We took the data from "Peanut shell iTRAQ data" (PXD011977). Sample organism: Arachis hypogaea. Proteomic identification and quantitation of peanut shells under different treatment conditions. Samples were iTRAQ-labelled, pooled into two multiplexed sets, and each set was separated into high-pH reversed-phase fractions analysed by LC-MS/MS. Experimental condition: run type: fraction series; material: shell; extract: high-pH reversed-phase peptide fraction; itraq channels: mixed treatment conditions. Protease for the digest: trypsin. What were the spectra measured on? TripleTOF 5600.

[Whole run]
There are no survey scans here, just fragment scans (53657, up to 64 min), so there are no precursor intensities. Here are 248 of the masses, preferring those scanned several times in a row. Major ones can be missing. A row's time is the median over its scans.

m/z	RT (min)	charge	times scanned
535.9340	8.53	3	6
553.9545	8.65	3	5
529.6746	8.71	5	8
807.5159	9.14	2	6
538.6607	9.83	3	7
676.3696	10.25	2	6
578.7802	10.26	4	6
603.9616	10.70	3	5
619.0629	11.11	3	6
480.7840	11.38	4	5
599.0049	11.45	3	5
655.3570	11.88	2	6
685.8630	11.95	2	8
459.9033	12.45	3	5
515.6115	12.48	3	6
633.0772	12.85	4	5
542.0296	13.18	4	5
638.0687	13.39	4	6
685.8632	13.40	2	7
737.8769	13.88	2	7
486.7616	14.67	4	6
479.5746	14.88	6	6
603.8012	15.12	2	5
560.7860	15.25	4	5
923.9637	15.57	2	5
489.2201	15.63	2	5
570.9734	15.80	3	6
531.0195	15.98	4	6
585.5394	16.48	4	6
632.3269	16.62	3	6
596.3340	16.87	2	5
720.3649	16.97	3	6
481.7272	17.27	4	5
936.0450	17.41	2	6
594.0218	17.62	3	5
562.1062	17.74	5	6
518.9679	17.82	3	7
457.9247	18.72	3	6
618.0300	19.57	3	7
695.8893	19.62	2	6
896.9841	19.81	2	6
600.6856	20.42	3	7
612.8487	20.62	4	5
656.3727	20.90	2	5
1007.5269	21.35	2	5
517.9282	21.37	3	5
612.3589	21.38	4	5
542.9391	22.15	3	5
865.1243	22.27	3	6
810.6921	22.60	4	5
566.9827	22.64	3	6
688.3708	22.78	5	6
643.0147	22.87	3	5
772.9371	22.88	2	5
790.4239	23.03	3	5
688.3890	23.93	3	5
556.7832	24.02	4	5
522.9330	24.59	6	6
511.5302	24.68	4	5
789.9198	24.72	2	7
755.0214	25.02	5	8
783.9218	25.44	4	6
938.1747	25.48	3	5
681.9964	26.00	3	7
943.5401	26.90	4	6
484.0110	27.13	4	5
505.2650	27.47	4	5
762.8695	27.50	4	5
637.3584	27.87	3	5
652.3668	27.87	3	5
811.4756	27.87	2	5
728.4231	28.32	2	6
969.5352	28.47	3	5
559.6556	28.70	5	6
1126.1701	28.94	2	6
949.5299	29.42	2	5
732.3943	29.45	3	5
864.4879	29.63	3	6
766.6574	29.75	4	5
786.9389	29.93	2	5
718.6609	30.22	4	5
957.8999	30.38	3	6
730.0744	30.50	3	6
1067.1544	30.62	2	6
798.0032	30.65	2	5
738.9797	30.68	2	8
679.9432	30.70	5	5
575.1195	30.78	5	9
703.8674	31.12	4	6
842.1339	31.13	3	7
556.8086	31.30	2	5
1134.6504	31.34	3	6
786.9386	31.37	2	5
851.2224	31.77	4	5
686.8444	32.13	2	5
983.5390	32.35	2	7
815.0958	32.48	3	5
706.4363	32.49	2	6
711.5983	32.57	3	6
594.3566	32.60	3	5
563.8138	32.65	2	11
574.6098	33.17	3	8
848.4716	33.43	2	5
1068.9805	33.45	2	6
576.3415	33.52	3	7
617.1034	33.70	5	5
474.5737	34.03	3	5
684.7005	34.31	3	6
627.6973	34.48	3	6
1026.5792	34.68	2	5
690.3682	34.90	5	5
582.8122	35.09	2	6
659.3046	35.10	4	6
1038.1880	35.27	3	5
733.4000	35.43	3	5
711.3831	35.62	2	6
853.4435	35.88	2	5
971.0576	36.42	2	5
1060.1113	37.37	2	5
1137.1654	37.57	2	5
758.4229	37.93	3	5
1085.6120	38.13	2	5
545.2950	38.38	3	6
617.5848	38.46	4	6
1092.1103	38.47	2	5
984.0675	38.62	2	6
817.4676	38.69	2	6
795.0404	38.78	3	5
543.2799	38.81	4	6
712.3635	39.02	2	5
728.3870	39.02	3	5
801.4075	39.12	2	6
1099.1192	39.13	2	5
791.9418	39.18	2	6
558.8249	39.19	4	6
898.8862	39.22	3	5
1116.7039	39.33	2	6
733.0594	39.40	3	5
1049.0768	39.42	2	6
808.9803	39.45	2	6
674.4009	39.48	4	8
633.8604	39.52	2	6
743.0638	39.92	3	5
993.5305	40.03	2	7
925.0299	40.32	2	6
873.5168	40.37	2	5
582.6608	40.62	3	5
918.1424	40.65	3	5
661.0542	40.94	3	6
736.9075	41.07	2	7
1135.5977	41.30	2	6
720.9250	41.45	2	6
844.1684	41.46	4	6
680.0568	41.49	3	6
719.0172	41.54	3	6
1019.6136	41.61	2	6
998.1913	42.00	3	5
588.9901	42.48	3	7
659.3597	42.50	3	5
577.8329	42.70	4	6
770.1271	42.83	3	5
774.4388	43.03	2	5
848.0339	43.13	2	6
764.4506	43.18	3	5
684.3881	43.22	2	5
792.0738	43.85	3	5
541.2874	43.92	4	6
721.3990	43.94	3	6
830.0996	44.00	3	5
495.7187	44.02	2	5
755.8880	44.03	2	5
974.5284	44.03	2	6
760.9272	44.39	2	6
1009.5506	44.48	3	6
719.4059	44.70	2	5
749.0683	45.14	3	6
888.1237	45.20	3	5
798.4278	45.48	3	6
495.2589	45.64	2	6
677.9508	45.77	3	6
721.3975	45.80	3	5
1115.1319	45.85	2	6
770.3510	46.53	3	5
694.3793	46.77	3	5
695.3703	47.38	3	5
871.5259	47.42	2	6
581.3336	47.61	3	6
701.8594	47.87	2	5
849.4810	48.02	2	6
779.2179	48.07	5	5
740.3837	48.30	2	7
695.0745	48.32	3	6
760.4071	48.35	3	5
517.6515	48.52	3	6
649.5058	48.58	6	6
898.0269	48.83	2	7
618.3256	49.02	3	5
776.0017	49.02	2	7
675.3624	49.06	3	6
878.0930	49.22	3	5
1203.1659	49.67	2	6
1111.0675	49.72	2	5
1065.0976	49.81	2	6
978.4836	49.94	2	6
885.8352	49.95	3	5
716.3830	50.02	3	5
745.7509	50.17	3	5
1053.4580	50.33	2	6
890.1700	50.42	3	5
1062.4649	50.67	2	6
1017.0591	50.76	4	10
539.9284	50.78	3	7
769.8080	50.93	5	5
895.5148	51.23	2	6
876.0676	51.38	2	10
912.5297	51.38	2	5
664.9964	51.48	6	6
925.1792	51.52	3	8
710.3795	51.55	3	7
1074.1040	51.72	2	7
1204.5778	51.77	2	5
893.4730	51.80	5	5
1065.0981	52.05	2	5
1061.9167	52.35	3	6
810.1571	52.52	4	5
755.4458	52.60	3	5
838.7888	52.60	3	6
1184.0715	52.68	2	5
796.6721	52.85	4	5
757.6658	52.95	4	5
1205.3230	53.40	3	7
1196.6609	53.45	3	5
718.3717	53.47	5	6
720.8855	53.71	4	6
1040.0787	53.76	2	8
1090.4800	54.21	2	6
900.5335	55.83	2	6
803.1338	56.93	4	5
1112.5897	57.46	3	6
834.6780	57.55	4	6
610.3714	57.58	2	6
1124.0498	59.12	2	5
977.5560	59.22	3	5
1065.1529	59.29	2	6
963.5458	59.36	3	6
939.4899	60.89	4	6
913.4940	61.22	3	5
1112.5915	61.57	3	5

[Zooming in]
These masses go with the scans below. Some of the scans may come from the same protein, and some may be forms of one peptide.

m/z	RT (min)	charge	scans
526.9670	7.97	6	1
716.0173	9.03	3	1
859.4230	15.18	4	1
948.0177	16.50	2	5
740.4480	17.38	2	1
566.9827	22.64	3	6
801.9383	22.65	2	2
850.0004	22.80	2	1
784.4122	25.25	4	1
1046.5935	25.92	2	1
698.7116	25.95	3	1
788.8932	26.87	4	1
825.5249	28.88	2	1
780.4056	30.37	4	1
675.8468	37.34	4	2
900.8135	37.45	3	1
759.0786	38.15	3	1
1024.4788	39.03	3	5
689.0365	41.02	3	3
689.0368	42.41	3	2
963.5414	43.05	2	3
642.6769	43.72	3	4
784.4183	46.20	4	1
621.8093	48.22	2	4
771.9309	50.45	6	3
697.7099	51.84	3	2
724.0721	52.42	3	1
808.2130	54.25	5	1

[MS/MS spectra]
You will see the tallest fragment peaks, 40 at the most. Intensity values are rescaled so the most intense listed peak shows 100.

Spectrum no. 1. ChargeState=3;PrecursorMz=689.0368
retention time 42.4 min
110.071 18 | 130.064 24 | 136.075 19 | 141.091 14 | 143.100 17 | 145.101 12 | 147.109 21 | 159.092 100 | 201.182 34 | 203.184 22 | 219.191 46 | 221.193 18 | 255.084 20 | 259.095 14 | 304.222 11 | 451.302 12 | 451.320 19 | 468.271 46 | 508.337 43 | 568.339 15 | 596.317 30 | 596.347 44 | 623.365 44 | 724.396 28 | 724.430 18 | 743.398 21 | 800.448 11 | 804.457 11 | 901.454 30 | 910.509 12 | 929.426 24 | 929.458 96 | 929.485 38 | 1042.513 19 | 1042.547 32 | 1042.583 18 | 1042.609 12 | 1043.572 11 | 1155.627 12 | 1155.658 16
Interpreted peaks: 451.320: y1 | 508.337: y2 | 623.365: y3 | 468.271: b1 | 743.398: b3 | 929.458: b5 | 1042.547: b6 | 1155.627: b7 | 568.339: a2 | 136.075: immonium Y | 159.092: immonium W
Suggested sequence: [iTRAQ8plex]-YQFGELLWTDGK[iTRAQ8plex]
Certainty: 50%
Could also be: [iTRAQ8plex]-YQFGELIWTDGK[iTRAQ8plex] (50%)
The I/L forms fit the peaks equally well.

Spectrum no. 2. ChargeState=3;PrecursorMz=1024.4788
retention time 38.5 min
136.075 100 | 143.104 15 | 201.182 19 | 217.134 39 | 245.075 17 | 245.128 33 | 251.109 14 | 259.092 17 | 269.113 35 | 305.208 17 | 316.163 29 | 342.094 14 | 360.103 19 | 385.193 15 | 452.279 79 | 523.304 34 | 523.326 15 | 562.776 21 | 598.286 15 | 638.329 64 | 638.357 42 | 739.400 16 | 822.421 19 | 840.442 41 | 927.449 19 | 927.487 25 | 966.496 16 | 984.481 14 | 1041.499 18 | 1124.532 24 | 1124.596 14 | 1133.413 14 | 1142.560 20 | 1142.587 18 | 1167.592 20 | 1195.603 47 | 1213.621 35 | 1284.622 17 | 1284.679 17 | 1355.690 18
Interpreted peaks: 269.113: y2 | 452.279: b1 | 523.326: b2 | 638.357: b3 | 739.400: b4 | 840.442: b5 | 927.487: b6 | 984.481: b7 | 1041.499: b8 | 1142.560: b9 | 1213.621: b10 | 1284.622: b11 | 1355.690: b12 | 822.421: b5-H2O | 966.496: b7-H2O | 1124.532: b9-H2O | 1195.603: b10-H2O | 217.134: internal PF-CO | 245.075: internal DE | 245.128: internal PF | 342.094: internal DED-H2O | 360.103: internal DED | 136.075: immonium Y
Suggested sequence: [iTRAQ8plex]-FADTTSGGTAAASDPFASAGGADEDDLYS
Certainty: 90%

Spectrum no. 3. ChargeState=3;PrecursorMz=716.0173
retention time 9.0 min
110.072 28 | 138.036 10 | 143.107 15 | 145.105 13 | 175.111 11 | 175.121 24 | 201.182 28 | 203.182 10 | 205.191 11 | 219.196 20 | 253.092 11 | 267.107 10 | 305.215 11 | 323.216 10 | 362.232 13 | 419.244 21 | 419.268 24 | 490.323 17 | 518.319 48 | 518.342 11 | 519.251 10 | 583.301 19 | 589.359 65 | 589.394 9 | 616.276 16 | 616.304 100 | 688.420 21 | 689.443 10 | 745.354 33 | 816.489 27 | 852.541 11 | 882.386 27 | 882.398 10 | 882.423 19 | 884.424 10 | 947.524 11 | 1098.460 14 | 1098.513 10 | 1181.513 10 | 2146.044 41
Interpreted peaks: 175.121: y1 | 519.251: y4 | 616.304: y5 | 745.354: y6 | 882.398: y7 | 1098.460: y9 | 362.232: b1 | 518.319: b3 | 589.359: b4 | 688.420: b5 | 816.489: b6 | 947.524: b7 | 1181.513: y10-H2O | 490.323: a3 | 2146.044: prec | 253.092: internal DH | 267.107: internal HE | 110.072: immonium H
Suggested sequence: [iTRAQ8plex]-GGVAVQMTTDHEPNTER
Certainty: 99%

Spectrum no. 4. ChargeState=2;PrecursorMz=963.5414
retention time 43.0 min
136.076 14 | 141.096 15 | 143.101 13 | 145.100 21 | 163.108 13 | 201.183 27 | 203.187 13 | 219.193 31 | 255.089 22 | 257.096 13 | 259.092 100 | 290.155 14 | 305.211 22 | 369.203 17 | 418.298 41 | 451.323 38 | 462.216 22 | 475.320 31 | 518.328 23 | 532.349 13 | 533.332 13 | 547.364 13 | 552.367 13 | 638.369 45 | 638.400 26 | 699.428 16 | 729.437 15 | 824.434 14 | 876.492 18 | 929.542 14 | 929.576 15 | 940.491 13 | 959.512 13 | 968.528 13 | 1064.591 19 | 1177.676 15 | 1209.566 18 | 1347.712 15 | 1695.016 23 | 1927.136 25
Interpreted peaks: 451.323: y1 | 552.367: y2 | 699.428: y3 | 418.298: b1 | 729.437: b4-H2O | 136.076: immonium Y | 305.211: whole tag
Suggested sequence: [iTRAQ8plex]-ILSEMGYEFTK[iTRAQ8plex]
Certainty: 90%

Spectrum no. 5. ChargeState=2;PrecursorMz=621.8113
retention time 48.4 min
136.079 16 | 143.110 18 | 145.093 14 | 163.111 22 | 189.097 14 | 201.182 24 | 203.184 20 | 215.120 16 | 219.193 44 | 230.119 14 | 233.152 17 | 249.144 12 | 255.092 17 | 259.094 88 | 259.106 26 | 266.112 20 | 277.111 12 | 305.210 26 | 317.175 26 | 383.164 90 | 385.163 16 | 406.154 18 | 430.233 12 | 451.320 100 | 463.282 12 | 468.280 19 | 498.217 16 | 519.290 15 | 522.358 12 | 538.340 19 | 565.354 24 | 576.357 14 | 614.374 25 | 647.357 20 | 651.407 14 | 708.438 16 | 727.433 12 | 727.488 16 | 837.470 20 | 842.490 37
Interpreted peaks: 451.320: y1 | 837.470: y4 | 259.094: b2 | 406.154: b3
Suggested sequence: [Acetyl]-ESFQEEK[iTRAQ8plex]
Certainty: 85%

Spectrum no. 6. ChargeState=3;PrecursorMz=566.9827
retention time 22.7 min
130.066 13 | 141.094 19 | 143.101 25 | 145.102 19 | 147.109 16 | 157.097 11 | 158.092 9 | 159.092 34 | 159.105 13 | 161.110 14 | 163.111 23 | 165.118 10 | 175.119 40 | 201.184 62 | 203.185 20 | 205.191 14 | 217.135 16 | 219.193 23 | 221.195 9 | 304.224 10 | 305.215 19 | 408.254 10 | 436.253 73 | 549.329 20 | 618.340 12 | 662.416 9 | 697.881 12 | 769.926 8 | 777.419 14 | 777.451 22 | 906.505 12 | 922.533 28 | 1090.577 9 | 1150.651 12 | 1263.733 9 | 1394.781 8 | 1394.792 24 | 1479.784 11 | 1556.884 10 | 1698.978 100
Interpreted peaks: 175.119: y1 | 922.533: y5 | 1150.651: y7 | 1263.733: y8 | 436.253: b1 | 549.329: b2 | 662.416: b3 | 777.451: b4 | 906.505: b5 | 158.092: y1-NH3 | 408.254: a1 | 1698.978: prec | 305.215: whole tag
Suggested sequence: [iTRAQ8plex]-MLLDEAK[iTRAQ8plex]DR
Certainty: 99%

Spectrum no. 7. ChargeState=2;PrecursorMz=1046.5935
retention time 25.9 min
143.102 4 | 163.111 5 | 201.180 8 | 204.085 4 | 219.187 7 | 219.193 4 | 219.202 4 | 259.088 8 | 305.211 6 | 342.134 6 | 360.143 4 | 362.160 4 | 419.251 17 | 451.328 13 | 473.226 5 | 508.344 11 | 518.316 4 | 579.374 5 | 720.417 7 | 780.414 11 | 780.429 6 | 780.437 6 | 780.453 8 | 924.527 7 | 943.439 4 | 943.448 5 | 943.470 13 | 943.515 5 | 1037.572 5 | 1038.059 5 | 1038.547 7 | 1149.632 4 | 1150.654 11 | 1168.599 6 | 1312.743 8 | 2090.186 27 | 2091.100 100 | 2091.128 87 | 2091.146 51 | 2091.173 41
Interpreted peaks: 579.374: y2 | 924.527: y5 | 1149.632: y7 | 1312.743: y8 | 419.251: b1 | 518.316: b2 | 780.414: b4 | 943.470: b5 | 1168.599: b7 | 1037.572: prec-H2O 2+ | 1038.059: prec-NH3 2+ | 305.211: whole tag
Suggested sequence: [iTRAQ8plex]-NVFDYPQPTFQK[iTRAQ8plex]
Certainty: 90%

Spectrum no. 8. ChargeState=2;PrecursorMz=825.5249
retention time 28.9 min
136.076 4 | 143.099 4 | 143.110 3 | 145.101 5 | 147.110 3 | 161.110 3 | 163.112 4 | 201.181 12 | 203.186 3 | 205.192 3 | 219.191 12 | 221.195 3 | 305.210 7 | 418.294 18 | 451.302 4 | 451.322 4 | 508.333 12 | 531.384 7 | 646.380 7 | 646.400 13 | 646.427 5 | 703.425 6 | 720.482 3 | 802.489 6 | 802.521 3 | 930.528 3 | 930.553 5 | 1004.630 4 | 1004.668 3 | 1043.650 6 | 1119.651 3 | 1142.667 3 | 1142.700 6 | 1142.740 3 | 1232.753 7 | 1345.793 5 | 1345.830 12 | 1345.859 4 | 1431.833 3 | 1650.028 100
Interpreted peaks: 451.322: y1 | 508.333: y2 | 720.482: y4 | 1004.630: y7 | 1119.651: y8 | 1232.753: y9 | 418.294: b1 | 531.384: b2 | 646.400: b3 | 703.425: b4 | 802.489: b5 | 930.553: b6 | 1043.650: b7 | 1142.700: b8 | 1650.028: prec | 305.210: whole tag
Suggested sequence: [iTRAQ8plex]-LIDGVQLVGK[iTRAQ8plex]
Certainty: 99%

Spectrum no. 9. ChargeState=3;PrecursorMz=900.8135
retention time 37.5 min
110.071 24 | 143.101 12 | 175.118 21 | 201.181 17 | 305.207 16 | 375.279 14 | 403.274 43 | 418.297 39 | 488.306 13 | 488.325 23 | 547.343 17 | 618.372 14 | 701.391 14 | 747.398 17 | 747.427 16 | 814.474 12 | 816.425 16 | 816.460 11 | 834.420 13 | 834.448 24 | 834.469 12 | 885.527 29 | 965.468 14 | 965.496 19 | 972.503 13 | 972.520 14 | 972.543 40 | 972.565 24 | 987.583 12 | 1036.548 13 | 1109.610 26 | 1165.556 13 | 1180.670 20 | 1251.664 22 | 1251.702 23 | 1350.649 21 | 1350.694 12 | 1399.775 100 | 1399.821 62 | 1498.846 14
Interpreted peaks: 175.118: y1 | 701.391: y6 | 814.474: y7 | 885.527: y8 | 972.543: y9 | 1109.610: y10 | 1251.664: y12 | 418.297: b1 | 547.343: b2 | 618.372: b3 | 747.427: b4 | 834.448: b5 | 965.496: b6 | 1036.548: b7 | 1165.556: b8 | 1350.649: b10 | 816.425: b5-H2O | 1350.694: prec 2+ | 110.071: immonium H
Suggested sequence: [iTRAQ8plex]-IEAESMAENAVAAHSALVAQVER
Certainty: 99%

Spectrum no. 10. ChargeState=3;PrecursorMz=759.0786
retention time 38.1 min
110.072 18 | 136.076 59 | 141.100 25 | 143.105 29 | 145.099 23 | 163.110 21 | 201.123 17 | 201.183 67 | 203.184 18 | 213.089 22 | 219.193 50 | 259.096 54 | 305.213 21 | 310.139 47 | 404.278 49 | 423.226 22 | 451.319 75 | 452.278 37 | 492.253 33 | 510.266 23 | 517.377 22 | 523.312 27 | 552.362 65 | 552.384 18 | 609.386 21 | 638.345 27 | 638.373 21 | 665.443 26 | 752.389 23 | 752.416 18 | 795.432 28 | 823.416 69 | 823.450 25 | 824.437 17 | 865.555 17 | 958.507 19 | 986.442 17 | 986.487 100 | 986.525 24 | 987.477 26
Interpreted peaks: none made
Suggested sequence: no peptide assigned

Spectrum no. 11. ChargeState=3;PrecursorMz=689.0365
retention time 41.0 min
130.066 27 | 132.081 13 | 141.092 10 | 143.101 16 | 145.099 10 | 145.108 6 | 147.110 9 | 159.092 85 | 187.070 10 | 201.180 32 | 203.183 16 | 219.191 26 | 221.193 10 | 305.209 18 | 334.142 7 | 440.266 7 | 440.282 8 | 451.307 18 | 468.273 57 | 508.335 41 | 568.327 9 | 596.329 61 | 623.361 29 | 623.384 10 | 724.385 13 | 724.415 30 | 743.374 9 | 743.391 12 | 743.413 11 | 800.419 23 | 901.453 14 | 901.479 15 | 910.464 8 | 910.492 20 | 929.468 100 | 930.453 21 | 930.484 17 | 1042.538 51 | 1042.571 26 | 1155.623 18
Interpreted peaks: 451.307: y1 | 508.335: y2 | 623.361: y3 | 724.415: y4 | 910.492: y5 | 468.273: b1 | 596.329: b2 | 743.413: b3 | 800.419: b4 | 929.468: b5 | 1042.538: b6 | 1155.623: b7 | 440.282: a1 | 568.327: a2 | 187.070: internal GE | 159.092: immonium W | 305.209: whole tag
Suggested sequence: [iTRAQ8plex]-YQFGELLWTDGK[iTRAQ8plex]
Certainty: 50%
Could also be: [iTRAQ8plex]-YQFGELIWTDGK[iTRAQ8plex] (50%)
The I/L forms fit the peaks equally well.

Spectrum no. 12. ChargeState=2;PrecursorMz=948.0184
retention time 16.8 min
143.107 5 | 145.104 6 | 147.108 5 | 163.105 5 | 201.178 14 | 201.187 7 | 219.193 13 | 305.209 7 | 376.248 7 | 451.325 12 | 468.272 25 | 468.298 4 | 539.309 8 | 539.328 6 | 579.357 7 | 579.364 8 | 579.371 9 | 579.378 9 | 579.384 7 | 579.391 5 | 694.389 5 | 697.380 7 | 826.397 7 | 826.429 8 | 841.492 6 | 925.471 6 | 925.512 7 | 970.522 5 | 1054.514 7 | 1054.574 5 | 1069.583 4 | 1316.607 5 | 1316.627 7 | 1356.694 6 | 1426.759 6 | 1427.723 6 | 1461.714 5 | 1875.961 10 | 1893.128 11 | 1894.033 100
Interpreted peaks: 451.325: y1 | 579.378: y3 | 970.522: y6 | 1069.583: y7 | 1356.694: y10 | 1427.723: y11 | 468.272: b1 | 539.309: b2 | 697.380: b4 | 826.429: b5 | 925.512: b6 | 1316.627: b9
Suggested sequence: [iTRAQ8plex]-YAGTEVEFN[Deamidated]GAK[iTRAQ8plex]
Certainty: 90%

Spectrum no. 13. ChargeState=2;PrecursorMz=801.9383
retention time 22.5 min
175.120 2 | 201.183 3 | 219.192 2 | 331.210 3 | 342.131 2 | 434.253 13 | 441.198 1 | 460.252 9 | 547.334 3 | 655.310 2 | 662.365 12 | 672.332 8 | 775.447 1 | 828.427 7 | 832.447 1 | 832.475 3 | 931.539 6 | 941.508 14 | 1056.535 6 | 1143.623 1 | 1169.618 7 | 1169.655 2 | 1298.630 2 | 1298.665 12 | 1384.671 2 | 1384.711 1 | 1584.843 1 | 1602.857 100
Interpreted peaks: 175.120: y1 | 331.210: y3 | 460.252: y4 | 672.332: y6 | 828.427: y8 | 941.508: y9 | 1056.535: y10 | 1169.618: y11 | 434.253: b1 | 547.334: b2 | 662.365: b3 | 775.447: b4 | 832.475: b5 | 931.539: b6 | 1143.623: b8 | 655.310: y6-NH3 | 1602.857: prec | 342.131: internal PDE | 441.198: internal VPDE
Suggested sequence: [iTRAQ8plex]-EIDIGVPDEVGR
Certainty: 99%

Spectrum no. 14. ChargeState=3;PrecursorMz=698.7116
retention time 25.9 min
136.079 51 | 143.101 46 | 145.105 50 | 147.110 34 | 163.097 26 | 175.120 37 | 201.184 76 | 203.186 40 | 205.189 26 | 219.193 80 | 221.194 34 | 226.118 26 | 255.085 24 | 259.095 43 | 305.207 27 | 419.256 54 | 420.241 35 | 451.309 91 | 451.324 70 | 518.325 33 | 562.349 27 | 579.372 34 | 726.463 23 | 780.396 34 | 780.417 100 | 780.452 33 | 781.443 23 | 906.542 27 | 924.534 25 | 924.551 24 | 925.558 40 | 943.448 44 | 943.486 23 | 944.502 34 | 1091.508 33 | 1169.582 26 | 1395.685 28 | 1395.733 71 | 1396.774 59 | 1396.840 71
Interpreted peaks: 451.324: y1 | 579.372: y2 | 924.551: y5 | 419.256: b1 | 518.325: b2 | 780.417: b4 | 943.486: b5 | 1169.582: b7 | 562.349: y2-NH3 | 906.542: y5-H2O | 925.558: y5 isotope
Suggested sequence: [iTRAQ8plex]-NVFDYPQ[Deamidated]PTFQK[iTRAQ8plex] selected as M+1
Certainty: 65%
Could also be: [iTRAQ8plex]-NVFDYPQPTFQK[iTRAQ8plex] selected as M+2 (25%)
A deamidated peptide is hard to tell from a heavier isotope of the unmodified one.

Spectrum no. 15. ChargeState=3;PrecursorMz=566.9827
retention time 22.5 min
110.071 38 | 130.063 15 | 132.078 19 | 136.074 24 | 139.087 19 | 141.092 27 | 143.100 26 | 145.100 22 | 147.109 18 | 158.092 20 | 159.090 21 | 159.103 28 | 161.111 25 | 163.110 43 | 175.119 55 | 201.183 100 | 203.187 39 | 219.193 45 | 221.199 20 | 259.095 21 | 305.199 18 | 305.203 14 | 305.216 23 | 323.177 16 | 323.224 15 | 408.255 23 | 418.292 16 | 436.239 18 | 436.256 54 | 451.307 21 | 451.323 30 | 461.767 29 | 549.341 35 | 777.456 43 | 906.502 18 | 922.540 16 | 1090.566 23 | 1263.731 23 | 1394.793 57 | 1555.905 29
The same precursor as scan 6 and at about the same time. Recurring here: scan 6's b1, b2, b4, b5, y1, y5 and y8.
Interpreted peaks: 175.119: y1 | 922.540: y5 | 461.767: y5 2+ | 1263.731: y8 | 436.256: b1 | 549.341: b2 | 777.456: b4 | 906.502: b5 | 158.092: y1-NH3 | 408.255: a1 | 305.216: whole tag
Suggested sequence: [iTRAQ8plex]-MLLDEAK[iTRAQ8plex]DR
Certainty: 99%

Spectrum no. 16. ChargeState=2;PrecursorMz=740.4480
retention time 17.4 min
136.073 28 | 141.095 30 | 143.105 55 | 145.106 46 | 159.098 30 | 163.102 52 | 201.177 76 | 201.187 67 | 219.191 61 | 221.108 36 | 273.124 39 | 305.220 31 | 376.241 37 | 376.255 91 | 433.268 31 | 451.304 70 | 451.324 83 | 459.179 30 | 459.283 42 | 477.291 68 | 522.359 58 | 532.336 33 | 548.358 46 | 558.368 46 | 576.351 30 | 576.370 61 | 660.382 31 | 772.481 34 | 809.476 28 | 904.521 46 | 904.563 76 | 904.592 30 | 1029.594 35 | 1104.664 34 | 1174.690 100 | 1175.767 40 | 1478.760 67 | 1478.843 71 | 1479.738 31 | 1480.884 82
Interpreted peaks: 451.324: y1 | 522.359: y2 | 904.563: y5 | 1104.664: y7 | 376.255: b1 | 477.291: b2 | 576.370: b3 | 772.481: b5 | 1029.594: b7 | 459.283: b2-H2O | 558.368: b3-H2O
Suggested sequence: [iTRAQ8plex]-ATVPVWAK[iTRAQ8plex]
Certainty: 99%

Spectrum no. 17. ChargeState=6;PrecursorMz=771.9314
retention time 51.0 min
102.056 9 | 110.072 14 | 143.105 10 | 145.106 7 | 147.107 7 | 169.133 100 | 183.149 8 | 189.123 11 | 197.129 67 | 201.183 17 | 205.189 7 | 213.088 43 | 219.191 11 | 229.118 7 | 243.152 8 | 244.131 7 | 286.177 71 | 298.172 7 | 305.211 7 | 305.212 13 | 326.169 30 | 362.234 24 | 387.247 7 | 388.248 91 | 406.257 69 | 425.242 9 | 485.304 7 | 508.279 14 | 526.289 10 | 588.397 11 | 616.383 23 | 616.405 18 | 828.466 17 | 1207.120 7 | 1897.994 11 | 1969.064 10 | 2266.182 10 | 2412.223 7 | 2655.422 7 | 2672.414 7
Interpreted peaks: 189.123: y2 | 286.177: y3 | 406.257: b1 | 616.405: b3 | 828.466: b5 | 485.304: b2-H2O | 588.397: a3 | 326.169: internal LPD | 425.242: internal PDIV | 526.289: internal PDIVT | 102.056: immonium E | 110.072: immonium H | 305.212: whole tag
Suggested sequence: [iTRAQ8plex]-TPLPDIVTIHPPK[iTRAQ8plex]EEEDYIRPPAAVLSSEIEVPVPVA
Certainty: 60%

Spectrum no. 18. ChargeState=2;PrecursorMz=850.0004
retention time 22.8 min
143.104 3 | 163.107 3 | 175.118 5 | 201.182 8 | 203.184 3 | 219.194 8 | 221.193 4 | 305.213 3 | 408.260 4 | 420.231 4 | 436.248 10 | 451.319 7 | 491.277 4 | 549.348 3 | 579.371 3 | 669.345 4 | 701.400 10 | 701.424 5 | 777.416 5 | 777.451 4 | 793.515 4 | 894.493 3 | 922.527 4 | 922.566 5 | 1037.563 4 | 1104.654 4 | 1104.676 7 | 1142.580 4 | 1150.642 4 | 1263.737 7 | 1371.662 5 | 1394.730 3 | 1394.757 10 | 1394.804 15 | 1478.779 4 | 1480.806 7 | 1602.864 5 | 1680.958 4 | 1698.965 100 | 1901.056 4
Interpreted peaks: 175.118: y1 | 922.527: y4 | 1037.563: y5 | 1150.642: y6 | 1263.737: y7 | 436.248: b1 | 549.348: b2 | 777.451: b4 | 408.260: a1 | 305.213: whole tag
Suggested sequence: [iTRAQ8plex]-MILDEWK[iTRAQ8plex]R
Certainty: 75%

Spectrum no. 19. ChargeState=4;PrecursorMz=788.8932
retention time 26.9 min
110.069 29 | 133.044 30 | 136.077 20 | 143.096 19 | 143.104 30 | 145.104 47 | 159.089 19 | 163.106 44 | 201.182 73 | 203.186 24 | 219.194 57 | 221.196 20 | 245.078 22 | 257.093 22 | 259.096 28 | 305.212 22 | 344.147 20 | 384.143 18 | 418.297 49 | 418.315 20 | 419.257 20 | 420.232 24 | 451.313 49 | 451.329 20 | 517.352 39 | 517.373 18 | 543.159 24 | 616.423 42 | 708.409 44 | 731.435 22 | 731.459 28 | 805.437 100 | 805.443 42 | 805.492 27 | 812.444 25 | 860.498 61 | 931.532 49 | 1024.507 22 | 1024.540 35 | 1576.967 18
Interpreted peaks: 451.313: y1 | 812.444: y4 | 1024.540: y6 | 418.297: b1 | 517.373: b2 | 616.423: b3 | 731.459: b4 | 860.498: b5 | 931.532: b6 | 110.069: immonium H | 305.212: whole tag
Suggested sequence: [iTRAQ8plex]-LVVDEAVNDDNSVVSMHPDTMEK[iTRAQ8plex]
Certainty: 90%

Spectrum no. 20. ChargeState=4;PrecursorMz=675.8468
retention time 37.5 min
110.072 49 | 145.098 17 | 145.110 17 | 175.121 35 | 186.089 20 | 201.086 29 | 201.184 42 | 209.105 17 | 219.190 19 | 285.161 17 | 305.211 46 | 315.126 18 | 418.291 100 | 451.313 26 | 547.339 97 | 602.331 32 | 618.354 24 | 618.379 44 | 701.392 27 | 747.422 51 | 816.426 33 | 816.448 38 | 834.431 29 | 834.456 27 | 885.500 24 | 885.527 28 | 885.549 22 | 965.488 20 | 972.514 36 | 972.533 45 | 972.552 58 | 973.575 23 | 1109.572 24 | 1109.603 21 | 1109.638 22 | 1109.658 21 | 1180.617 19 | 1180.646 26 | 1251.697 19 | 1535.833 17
Same neutral mass as scan 9, at another charge and at about the same time. Shared peaks include that scan's b4, b5, b6, y1, y6, y8, y9 and y10.
Interpreted peaks: 175.121: y1 | 602.331: y5 | 701.392: y6 | 885.527: y8 | 972.552: y9 | 1109.603: y10 | 1180.646: y11 | 1251.697: y12 | 1535.833: y15 | 418.291: b1 | 547.339: b2 | 618.379: b3 | 747.422: b4 | 834.456: b5 | 965.488: b6 | 816.448: b5-H2O | 186.089: internal NA | 201.086: internal EA | 209.105: internal AH | 110.072: immonium H
Suggested sequence: [iTRAQ8plex]-IEAESMAENAVAAHSALVAQVER
Certainty: 99%

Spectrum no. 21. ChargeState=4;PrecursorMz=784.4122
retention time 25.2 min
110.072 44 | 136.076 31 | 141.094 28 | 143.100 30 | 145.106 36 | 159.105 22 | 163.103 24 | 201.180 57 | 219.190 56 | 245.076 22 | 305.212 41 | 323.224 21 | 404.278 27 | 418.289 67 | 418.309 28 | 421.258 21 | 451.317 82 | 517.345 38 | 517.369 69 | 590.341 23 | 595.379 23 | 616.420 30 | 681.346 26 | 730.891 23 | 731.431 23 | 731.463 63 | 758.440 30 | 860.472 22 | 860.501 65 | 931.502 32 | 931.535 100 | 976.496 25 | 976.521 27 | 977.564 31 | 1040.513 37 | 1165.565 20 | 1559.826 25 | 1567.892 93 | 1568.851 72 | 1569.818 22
Interpreted peaks: 451.317: y1 | 1040.513: y6 | 681.346: y9 2+ | 730.891: y10 2+ | 1559.826: y11 | 418.289: b1 | 517.369: b2 | 731.463: b4 | 860.501: b5 | 931.535: b6 | 976.521: y6-CH4SO | 110.072: immonium H | 305.212: whole tag
Suggested sequence: [iTRAQ8plex]-LVVDEAVNDDNSVVALHPDTM[Oxidation]EK[iTRAQ8plex]
Certainty: 90%

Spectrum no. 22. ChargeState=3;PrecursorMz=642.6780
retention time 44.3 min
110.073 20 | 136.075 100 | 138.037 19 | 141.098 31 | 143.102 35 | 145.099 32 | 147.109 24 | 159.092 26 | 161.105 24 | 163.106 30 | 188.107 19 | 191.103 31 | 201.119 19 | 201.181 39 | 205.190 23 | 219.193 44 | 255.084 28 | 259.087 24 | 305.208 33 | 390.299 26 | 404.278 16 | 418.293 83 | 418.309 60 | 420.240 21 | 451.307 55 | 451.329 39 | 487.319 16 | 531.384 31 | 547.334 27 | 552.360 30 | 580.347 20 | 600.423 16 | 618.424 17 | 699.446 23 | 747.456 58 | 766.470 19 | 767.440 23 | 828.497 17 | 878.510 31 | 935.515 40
Interpreted peaks: 552.360: y2 | 699.446: y3 | 418.293: b1 | 531.384: b2 | 618.424: b3 | 747.456: b4 | 878.510: b5 | 935.515: b6 | 390.299: a1 | 136.075: immonium Y
Suggested sequence: [iTRAQ8plex]-ILSEMGYEFTK[iTRAQ8plex]
Certainty: 99%

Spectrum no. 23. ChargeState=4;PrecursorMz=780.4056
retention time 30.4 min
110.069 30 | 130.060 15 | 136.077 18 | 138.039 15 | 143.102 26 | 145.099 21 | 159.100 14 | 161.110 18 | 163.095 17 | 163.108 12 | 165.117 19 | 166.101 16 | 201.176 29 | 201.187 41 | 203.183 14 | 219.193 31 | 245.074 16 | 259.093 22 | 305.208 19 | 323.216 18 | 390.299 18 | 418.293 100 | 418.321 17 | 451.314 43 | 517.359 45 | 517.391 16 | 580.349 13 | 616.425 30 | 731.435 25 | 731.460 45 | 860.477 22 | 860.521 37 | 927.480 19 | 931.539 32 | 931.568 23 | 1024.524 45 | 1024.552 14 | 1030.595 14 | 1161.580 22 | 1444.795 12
Against scan 21, the neutral mass is about 16.03 Da lighter. Recurring here: that scan's b1, b2, b4, b6 and y1.
Interpreted peaks: 451.314: y1 | 580.349: y2 | 927.480: y5 | 1024.524: y6 | 1161.580: y7 | 1444.795: y10 | 418.293: b1 | 517.359: b2 | 616.425: b3 | 731.460: b4 | 931.539: b6 | 1030.595: b7 | 390.299: a1 | 245.074: internal DE | 110.069: immonium H
Suggested sequence: [iTRAQ8plex]-LVVDEAVNDDNSVVALHPDTMEK[iTRAQ8plex]
Certainty: 99%

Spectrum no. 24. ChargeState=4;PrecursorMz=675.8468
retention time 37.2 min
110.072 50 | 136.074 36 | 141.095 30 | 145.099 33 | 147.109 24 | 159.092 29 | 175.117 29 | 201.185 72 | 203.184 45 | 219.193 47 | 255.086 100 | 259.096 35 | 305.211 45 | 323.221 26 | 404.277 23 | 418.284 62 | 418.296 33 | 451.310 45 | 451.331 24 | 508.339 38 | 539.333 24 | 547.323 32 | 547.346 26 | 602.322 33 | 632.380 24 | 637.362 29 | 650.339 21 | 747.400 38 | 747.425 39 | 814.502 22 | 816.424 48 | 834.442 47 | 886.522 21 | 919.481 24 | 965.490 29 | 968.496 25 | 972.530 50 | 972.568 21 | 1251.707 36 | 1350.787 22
The same precursor as scan 20 and at about the same time. The peaks in common include that scan's b1, b2, b4, b5, b6, y1 and y5.
Interpreted peaks: 175.117: y1 | 602.322: y5 | 972.530: y9 | 418.296: b1 | 547.346: b2 | 747.425: b4 | 834.442: b5 | 965.490: b6 | 968.496: y19-H2O 2+ | 110.072: immonium H | 305.211: whole tag
Suggested sequence: [iTRAQ8plex]-IEAESMAENAVAAHSALVAQVER
Certainty: 90%

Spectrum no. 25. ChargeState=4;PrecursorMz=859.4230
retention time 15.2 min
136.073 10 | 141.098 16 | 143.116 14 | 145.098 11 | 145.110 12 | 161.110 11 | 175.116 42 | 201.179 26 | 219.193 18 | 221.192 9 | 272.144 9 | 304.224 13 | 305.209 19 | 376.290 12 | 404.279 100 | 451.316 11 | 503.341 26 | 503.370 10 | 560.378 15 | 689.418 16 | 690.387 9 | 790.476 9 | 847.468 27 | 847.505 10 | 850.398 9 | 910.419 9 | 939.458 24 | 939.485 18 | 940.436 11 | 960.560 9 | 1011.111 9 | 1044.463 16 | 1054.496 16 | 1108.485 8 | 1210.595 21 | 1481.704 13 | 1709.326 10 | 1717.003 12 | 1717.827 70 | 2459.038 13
Interpreted peaks: 175.116: y1 | 939.458: y8 | 1054.496: y9 | 1210.595: y10 | 1481.704: y12 | 1011.111: y26 3+ | 404.279: b1 | 503.341: b2 | 560.378: b3 | 689.418: b4 | 790.476: b5 | 847.468: b6 | 960.560: b7 | 1108.485: y18-NH3 2+ | 376.290: a1 | 1717.827: prec 2+ | 136.073: immonium Y
Suggested sequence: [iTRAQ8plex]-VVGETGLNQENTEYDRDRDSYTNVAER
Certainty: 90%

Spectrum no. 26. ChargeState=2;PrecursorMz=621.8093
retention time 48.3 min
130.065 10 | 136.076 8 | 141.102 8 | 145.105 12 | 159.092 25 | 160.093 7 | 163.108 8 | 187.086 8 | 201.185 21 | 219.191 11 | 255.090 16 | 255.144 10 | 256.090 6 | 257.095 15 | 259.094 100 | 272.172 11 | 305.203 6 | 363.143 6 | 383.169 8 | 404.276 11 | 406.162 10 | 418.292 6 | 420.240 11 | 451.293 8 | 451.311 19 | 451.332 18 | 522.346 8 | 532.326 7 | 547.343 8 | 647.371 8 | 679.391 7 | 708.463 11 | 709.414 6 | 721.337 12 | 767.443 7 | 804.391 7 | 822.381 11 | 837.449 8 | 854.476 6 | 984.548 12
The same precursor as scan 5 and at about the same time. The peaks in common include scan 5's b2, b3 and y1.
Interpreted peaks: 451.311: y1 | 709.414: y3 | 837.449: y4 | 984.548: y5 | 259.094: b2 | 406.162: b3
Suggested sequence: [Acetyl]-ESFQEEK[iTRAQ8plex]
Certainty: 98%

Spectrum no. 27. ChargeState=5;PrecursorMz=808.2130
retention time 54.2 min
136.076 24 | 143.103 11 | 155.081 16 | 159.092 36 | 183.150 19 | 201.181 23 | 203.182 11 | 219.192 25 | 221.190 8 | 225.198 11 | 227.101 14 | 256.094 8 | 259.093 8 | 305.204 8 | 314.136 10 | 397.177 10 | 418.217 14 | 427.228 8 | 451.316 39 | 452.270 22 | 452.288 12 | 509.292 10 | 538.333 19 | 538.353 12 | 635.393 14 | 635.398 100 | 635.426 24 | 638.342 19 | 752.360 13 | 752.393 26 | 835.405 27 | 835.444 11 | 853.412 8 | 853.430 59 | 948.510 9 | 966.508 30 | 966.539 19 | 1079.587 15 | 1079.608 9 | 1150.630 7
Interpreted peaks: 451.316: y1 | 538.353: y2 | 635.398: y3 | 452.288: b1 | 638.342: b3 | 752.393: b4 | 853.430: b5 | 966.508: b6 | 1079.608: b7 | 1150.630: b8 | 948.510: b6-H2O | 155.081: internal GP | 227.101: internal PE | 314.136: internal PES | 136.076: immonium Y | 159.092: immonium W
Suggested sequence: [iTRAQ8plex]-FGENTIIANIDTGVWPESTSFDDTGYGPIPSK[iTRAQ8plex]
Certainty: 90%

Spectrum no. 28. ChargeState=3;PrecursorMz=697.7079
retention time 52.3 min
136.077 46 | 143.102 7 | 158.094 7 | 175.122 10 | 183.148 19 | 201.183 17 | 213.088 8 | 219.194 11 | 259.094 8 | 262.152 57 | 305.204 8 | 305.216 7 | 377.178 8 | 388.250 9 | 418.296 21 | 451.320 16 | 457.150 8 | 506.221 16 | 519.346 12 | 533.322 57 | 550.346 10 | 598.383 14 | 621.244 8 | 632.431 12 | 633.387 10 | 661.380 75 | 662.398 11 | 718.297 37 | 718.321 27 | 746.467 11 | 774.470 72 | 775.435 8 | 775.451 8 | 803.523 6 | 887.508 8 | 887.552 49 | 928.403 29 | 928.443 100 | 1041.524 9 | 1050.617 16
Interpreted peaks: 175.122: y1 | 262.152: y2 | 377.178: y3 | 506.221: y4 | 621.244: y5 | 718.297: y6 | 928.443: y8 | 1041.524: y9 | 418.296: b1 | 533.322: b2 | 661.380: b3 | 774.470: b4 | 887.552: b5 | 1050.617: b6 | 158.094: y1-NH3 | 633.387: a3 | 213.088: internal PD | 136.077: immonium Y | 305.216: whole tag
Suggested sequence: [iTRAQ8plex]-LDQLIYIPLPDEDSR
Certainty: 99%

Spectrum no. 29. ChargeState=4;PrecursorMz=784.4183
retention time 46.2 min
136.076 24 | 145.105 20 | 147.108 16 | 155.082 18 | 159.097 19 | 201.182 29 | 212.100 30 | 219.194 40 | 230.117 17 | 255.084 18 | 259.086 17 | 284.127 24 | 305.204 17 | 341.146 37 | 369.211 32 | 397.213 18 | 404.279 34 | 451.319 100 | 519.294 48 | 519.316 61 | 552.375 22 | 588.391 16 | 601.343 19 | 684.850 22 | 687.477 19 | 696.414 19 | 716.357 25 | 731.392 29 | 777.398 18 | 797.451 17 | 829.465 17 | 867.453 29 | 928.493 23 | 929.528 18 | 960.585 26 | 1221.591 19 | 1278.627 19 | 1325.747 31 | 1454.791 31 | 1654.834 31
Interpreted peaks: 716.357: y6 | 928.493: y8 | 588.391: b3 | 687.477: b4 | 1325.747: b10 | 1454.791: b11 | 1654.834: b13-H2O
Suggested sequence: [iTRAQ8plex]-ALVVHSEGLDEMSPLGPGIVLDVTPER
Certainty: 60%

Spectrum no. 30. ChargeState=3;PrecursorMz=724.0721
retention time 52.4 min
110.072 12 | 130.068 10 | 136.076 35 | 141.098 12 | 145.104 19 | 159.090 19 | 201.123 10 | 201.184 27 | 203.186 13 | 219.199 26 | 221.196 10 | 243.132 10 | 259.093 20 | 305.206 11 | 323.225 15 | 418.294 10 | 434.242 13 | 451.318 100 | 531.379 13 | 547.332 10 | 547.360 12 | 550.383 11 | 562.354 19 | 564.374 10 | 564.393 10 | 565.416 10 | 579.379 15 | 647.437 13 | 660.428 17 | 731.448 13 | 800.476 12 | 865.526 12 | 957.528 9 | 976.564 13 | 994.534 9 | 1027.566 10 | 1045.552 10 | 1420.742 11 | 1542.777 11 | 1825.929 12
Interpreted peaks: 451.318: y1 | 564.393: y2 | 865.526: y4 | 994.534: y5 | 547.332: b2 | 660.428: b3 | 731.448: b4 | 976.564: b7 | 1420.742: b11 | 800.476: b5-H2O | 159.090: immonium W
Suggested sequence: [iTRAQ8plex]-EILASASSLEDWIK[iTRAQ8plex]
Certainty: 98%

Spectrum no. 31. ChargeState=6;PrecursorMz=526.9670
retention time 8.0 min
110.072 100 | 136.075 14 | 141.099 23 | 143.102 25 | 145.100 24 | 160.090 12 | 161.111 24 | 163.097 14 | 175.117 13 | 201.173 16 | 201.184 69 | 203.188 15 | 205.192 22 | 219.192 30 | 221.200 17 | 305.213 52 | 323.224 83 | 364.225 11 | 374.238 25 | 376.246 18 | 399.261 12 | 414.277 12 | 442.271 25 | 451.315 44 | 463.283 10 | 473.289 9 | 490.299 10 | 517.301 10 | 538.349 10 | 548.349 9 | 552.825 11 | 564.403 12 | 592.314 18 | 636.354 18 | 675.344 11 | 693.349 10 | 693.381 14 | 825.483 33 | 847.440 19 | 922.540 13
Interpreted peaks: none made
Suggested sequence: unidentified

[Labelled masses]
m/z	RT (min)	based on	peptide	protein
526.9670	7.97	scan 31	no label	-
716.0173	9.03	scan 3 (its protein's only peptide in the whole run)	[iTRAQ8plex]-GGVAVQMTTDHEPNTER	protein-serine/threonine phosphatase (A0A444ZTJ1) (rests on one peptide)
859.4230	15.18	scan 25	[iTRAQ8plex]-VVGETGLNQENTEYDRDRDSYTNVAER	Enhancer of mRNA-decapping protein 4 WD40 repeat region domain-containing protein (A0A444ZD55)
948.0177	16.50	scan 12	[iTRAQ8plex]-YAGTEVEFN[Deamidated]GAK[iTRAQ8plex]	20 kDa chaperonin, chloroplastic (A0A445DND4)
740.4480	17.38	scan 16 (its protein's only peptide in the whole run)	[iTRAQ8plex]-ATVPVWAK[iTRAQ8plex]	dihydropyrimidine dehydrogenase (NADP(+)) (A0A445D1B7) (rests on one peptide)
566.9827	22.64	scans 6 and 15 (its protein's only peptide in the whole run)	[iTRAQ8plex]-MLLDEAK[iTRAQ8plex]DR	Integrase catalytic domain-containing protein (A0A445EEX5) (rests on one peptide)
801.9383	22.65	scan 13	[iTRAQ8plex]-EIDIGVPDEVGR	Cell division cycle protein 48 (A0A445CRD7)
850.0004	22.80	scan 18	[iTRAQ8plex]-MILDEWK[iTRAQ8plex]R (uncertain)	Elongation factor 1-gamma (A0A445EF60), if the peptide is right
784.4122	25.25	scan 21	[iTRAQ8plex]-LVVDEAVNDDNSVVALHPDTM[Oxidation]EK[iTRAQ8plex]	Cell division cycle protein 48 (A0A445CRD7)
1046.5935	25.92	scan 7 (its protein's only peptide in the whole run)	[iTRAQ8plex]-NVFDYPQPTFQK[iTRAQ8plex]	Manganese-transporting ATPase PDR2 (A0A445C1J5) (rests on one peptide)
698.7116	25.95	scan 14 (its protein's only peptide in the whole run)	[iTRAQ8plex]-NVFDYPQ[Deamidated]PTFQK[iTRAQ8plex] selected as M+1 (uncertain)	Manganese-transporting ATPase PDR2 (A0A445C1J5) (rests on one peptide)
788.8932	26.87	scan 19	[iTRAQ8plex]-LVVDEAVNDDNSVVSMHPDTMEK[iTRAQ8plex]	a variant or close relative of Cell division cycle protein 48 (A0A445CRD7)
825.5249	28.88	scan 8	[iTRAQ8plex]-LIDGVQLVGK[iTRAQ8plex]	Enhancer of mRNA-decapping protein 4 WD40 repeat region domain-containing protein (A0A444ZD55)
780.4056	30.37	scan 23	[iTRAQ8plex]-LVVDEAVNDDNSVVALHPDTMEK[iTRAQ8plex]	Cell division cycle protein 48 (A0A445CRD7)
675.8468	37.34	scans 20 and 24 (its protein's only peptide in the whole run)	[iTRAQ8plex]-IEAESMAENAVAAHSALVAQVER	SLH domain-containing protein (A0A444YXI4) (rests on one peptide)
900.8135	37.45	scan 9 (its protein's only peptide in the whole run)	[iTRAQ8plex]-IEAESMAENAVAAHSALVAQVER	SLH domain-containing protein (A0A444YXI4) (rests on one peptide)
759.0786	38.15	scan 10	no label	-
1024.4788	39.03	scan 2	[iTRAQ8plex]-FADTTSGGTAAASDPFASAGGADEDDLYS	Cell division cycle protein 48 (A0A445CRD7)
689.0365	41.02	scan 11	[iTRAQ8plex]-YQFGELLWTDGK[iTRAQ8plex] (I or L uncertain)	Subtilisin-like protease (A0A444ZQU9)
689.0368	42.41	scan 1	[iTRAQ8plex]-YQFGELLWTDGK[iTRAQ8plex] (I or L uncertain)	Subtilisin-like protease (A0A444ZQU9)
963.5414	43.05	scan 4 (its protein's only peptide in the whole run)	[iTRAQ8plex]-ILSEMGYEFTK[iTRAQ8plex]	Maf-like protein (A0A445DLB3) (rests on one peptide)
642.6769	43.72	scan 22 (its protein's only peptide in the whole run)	[iTRAQ8plex]-ILSEMGYEFTK[iTRAQ8plex]	Maf-like protein (A0A445DLB3) (rests on one peptide)
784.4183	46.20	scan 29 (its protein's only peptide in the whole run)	[iTRAQ8plex]-ALVVHSEGLDEMSPLGPGIVLDVTPER (uncertain)	anthranilate phosphoribosyltransferase (A0A444WWP2), if the peptide is right (rests on one peptide)
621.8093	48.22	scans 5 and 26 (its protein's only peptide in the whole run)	[Acetyl]-ESFQEEK[iTRAQ8plex]	Uncharacterized protein (A0A444ZRG5) (rests on one peptide)
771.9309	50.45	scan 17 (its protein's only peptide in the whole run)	[iTRAQ8plex]-TPLPDIVTIHPPK[iTRAQ8plex]EEEDYIRPPAAVLSSEIEVPVPVA (uncertain)	KH type-2 domain-containing protein (A0A445DWK8), if the peptide is right (rests on one peptide)
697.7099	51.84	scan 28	[iTRAQ8plex]-LDQLIYIPLPDEDSR	Cell division cycle protein 48 (A0A445CRD7)
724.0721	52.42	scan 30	[iTRAQ8plex]-EILASASSLEDWIK[iTRAQ8plex]	20 kDa chaperonin, chloroplastic (A0A445DND4)
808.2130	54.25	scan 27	[iTRAQ8plex]-FGENTIIANIDTGVWPESTSFDDTGYGPIPSK[iTRAQ8plex]	a variant or close relative of Subtilisin-like protease (A0A444ZQU9)

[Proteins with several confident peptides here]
- Scans 1, 11 and 27: 2 peptides of Subtilisin-like protease (Ahy_B04g073491, A0A444ZQU9) or of its close relatives.
- Scans 2, 13, 19, 21, 23 and 28: 5 peptides of Cell division cycle protein 48 (Ahy_A06g028577, A0A445CRD7) or of its close relatives.
- Scans 8 and 25: 2 peptides of Enhancer of mRNA-decapping protein 4 WD40 repeat region domain-containing protein (Ahy_B04g069650, A0A444ZD55). These scans cover residues 481-490 and 919-945 of its 1487 residues.
- Scans 12 and 30: 2 peptides of 20 kDa chaperonin, chloroplastic (Ahy_A03g010753, A0A445DND4). These scans cover residues 688-701 and 1067-1078 of its 1192 residues.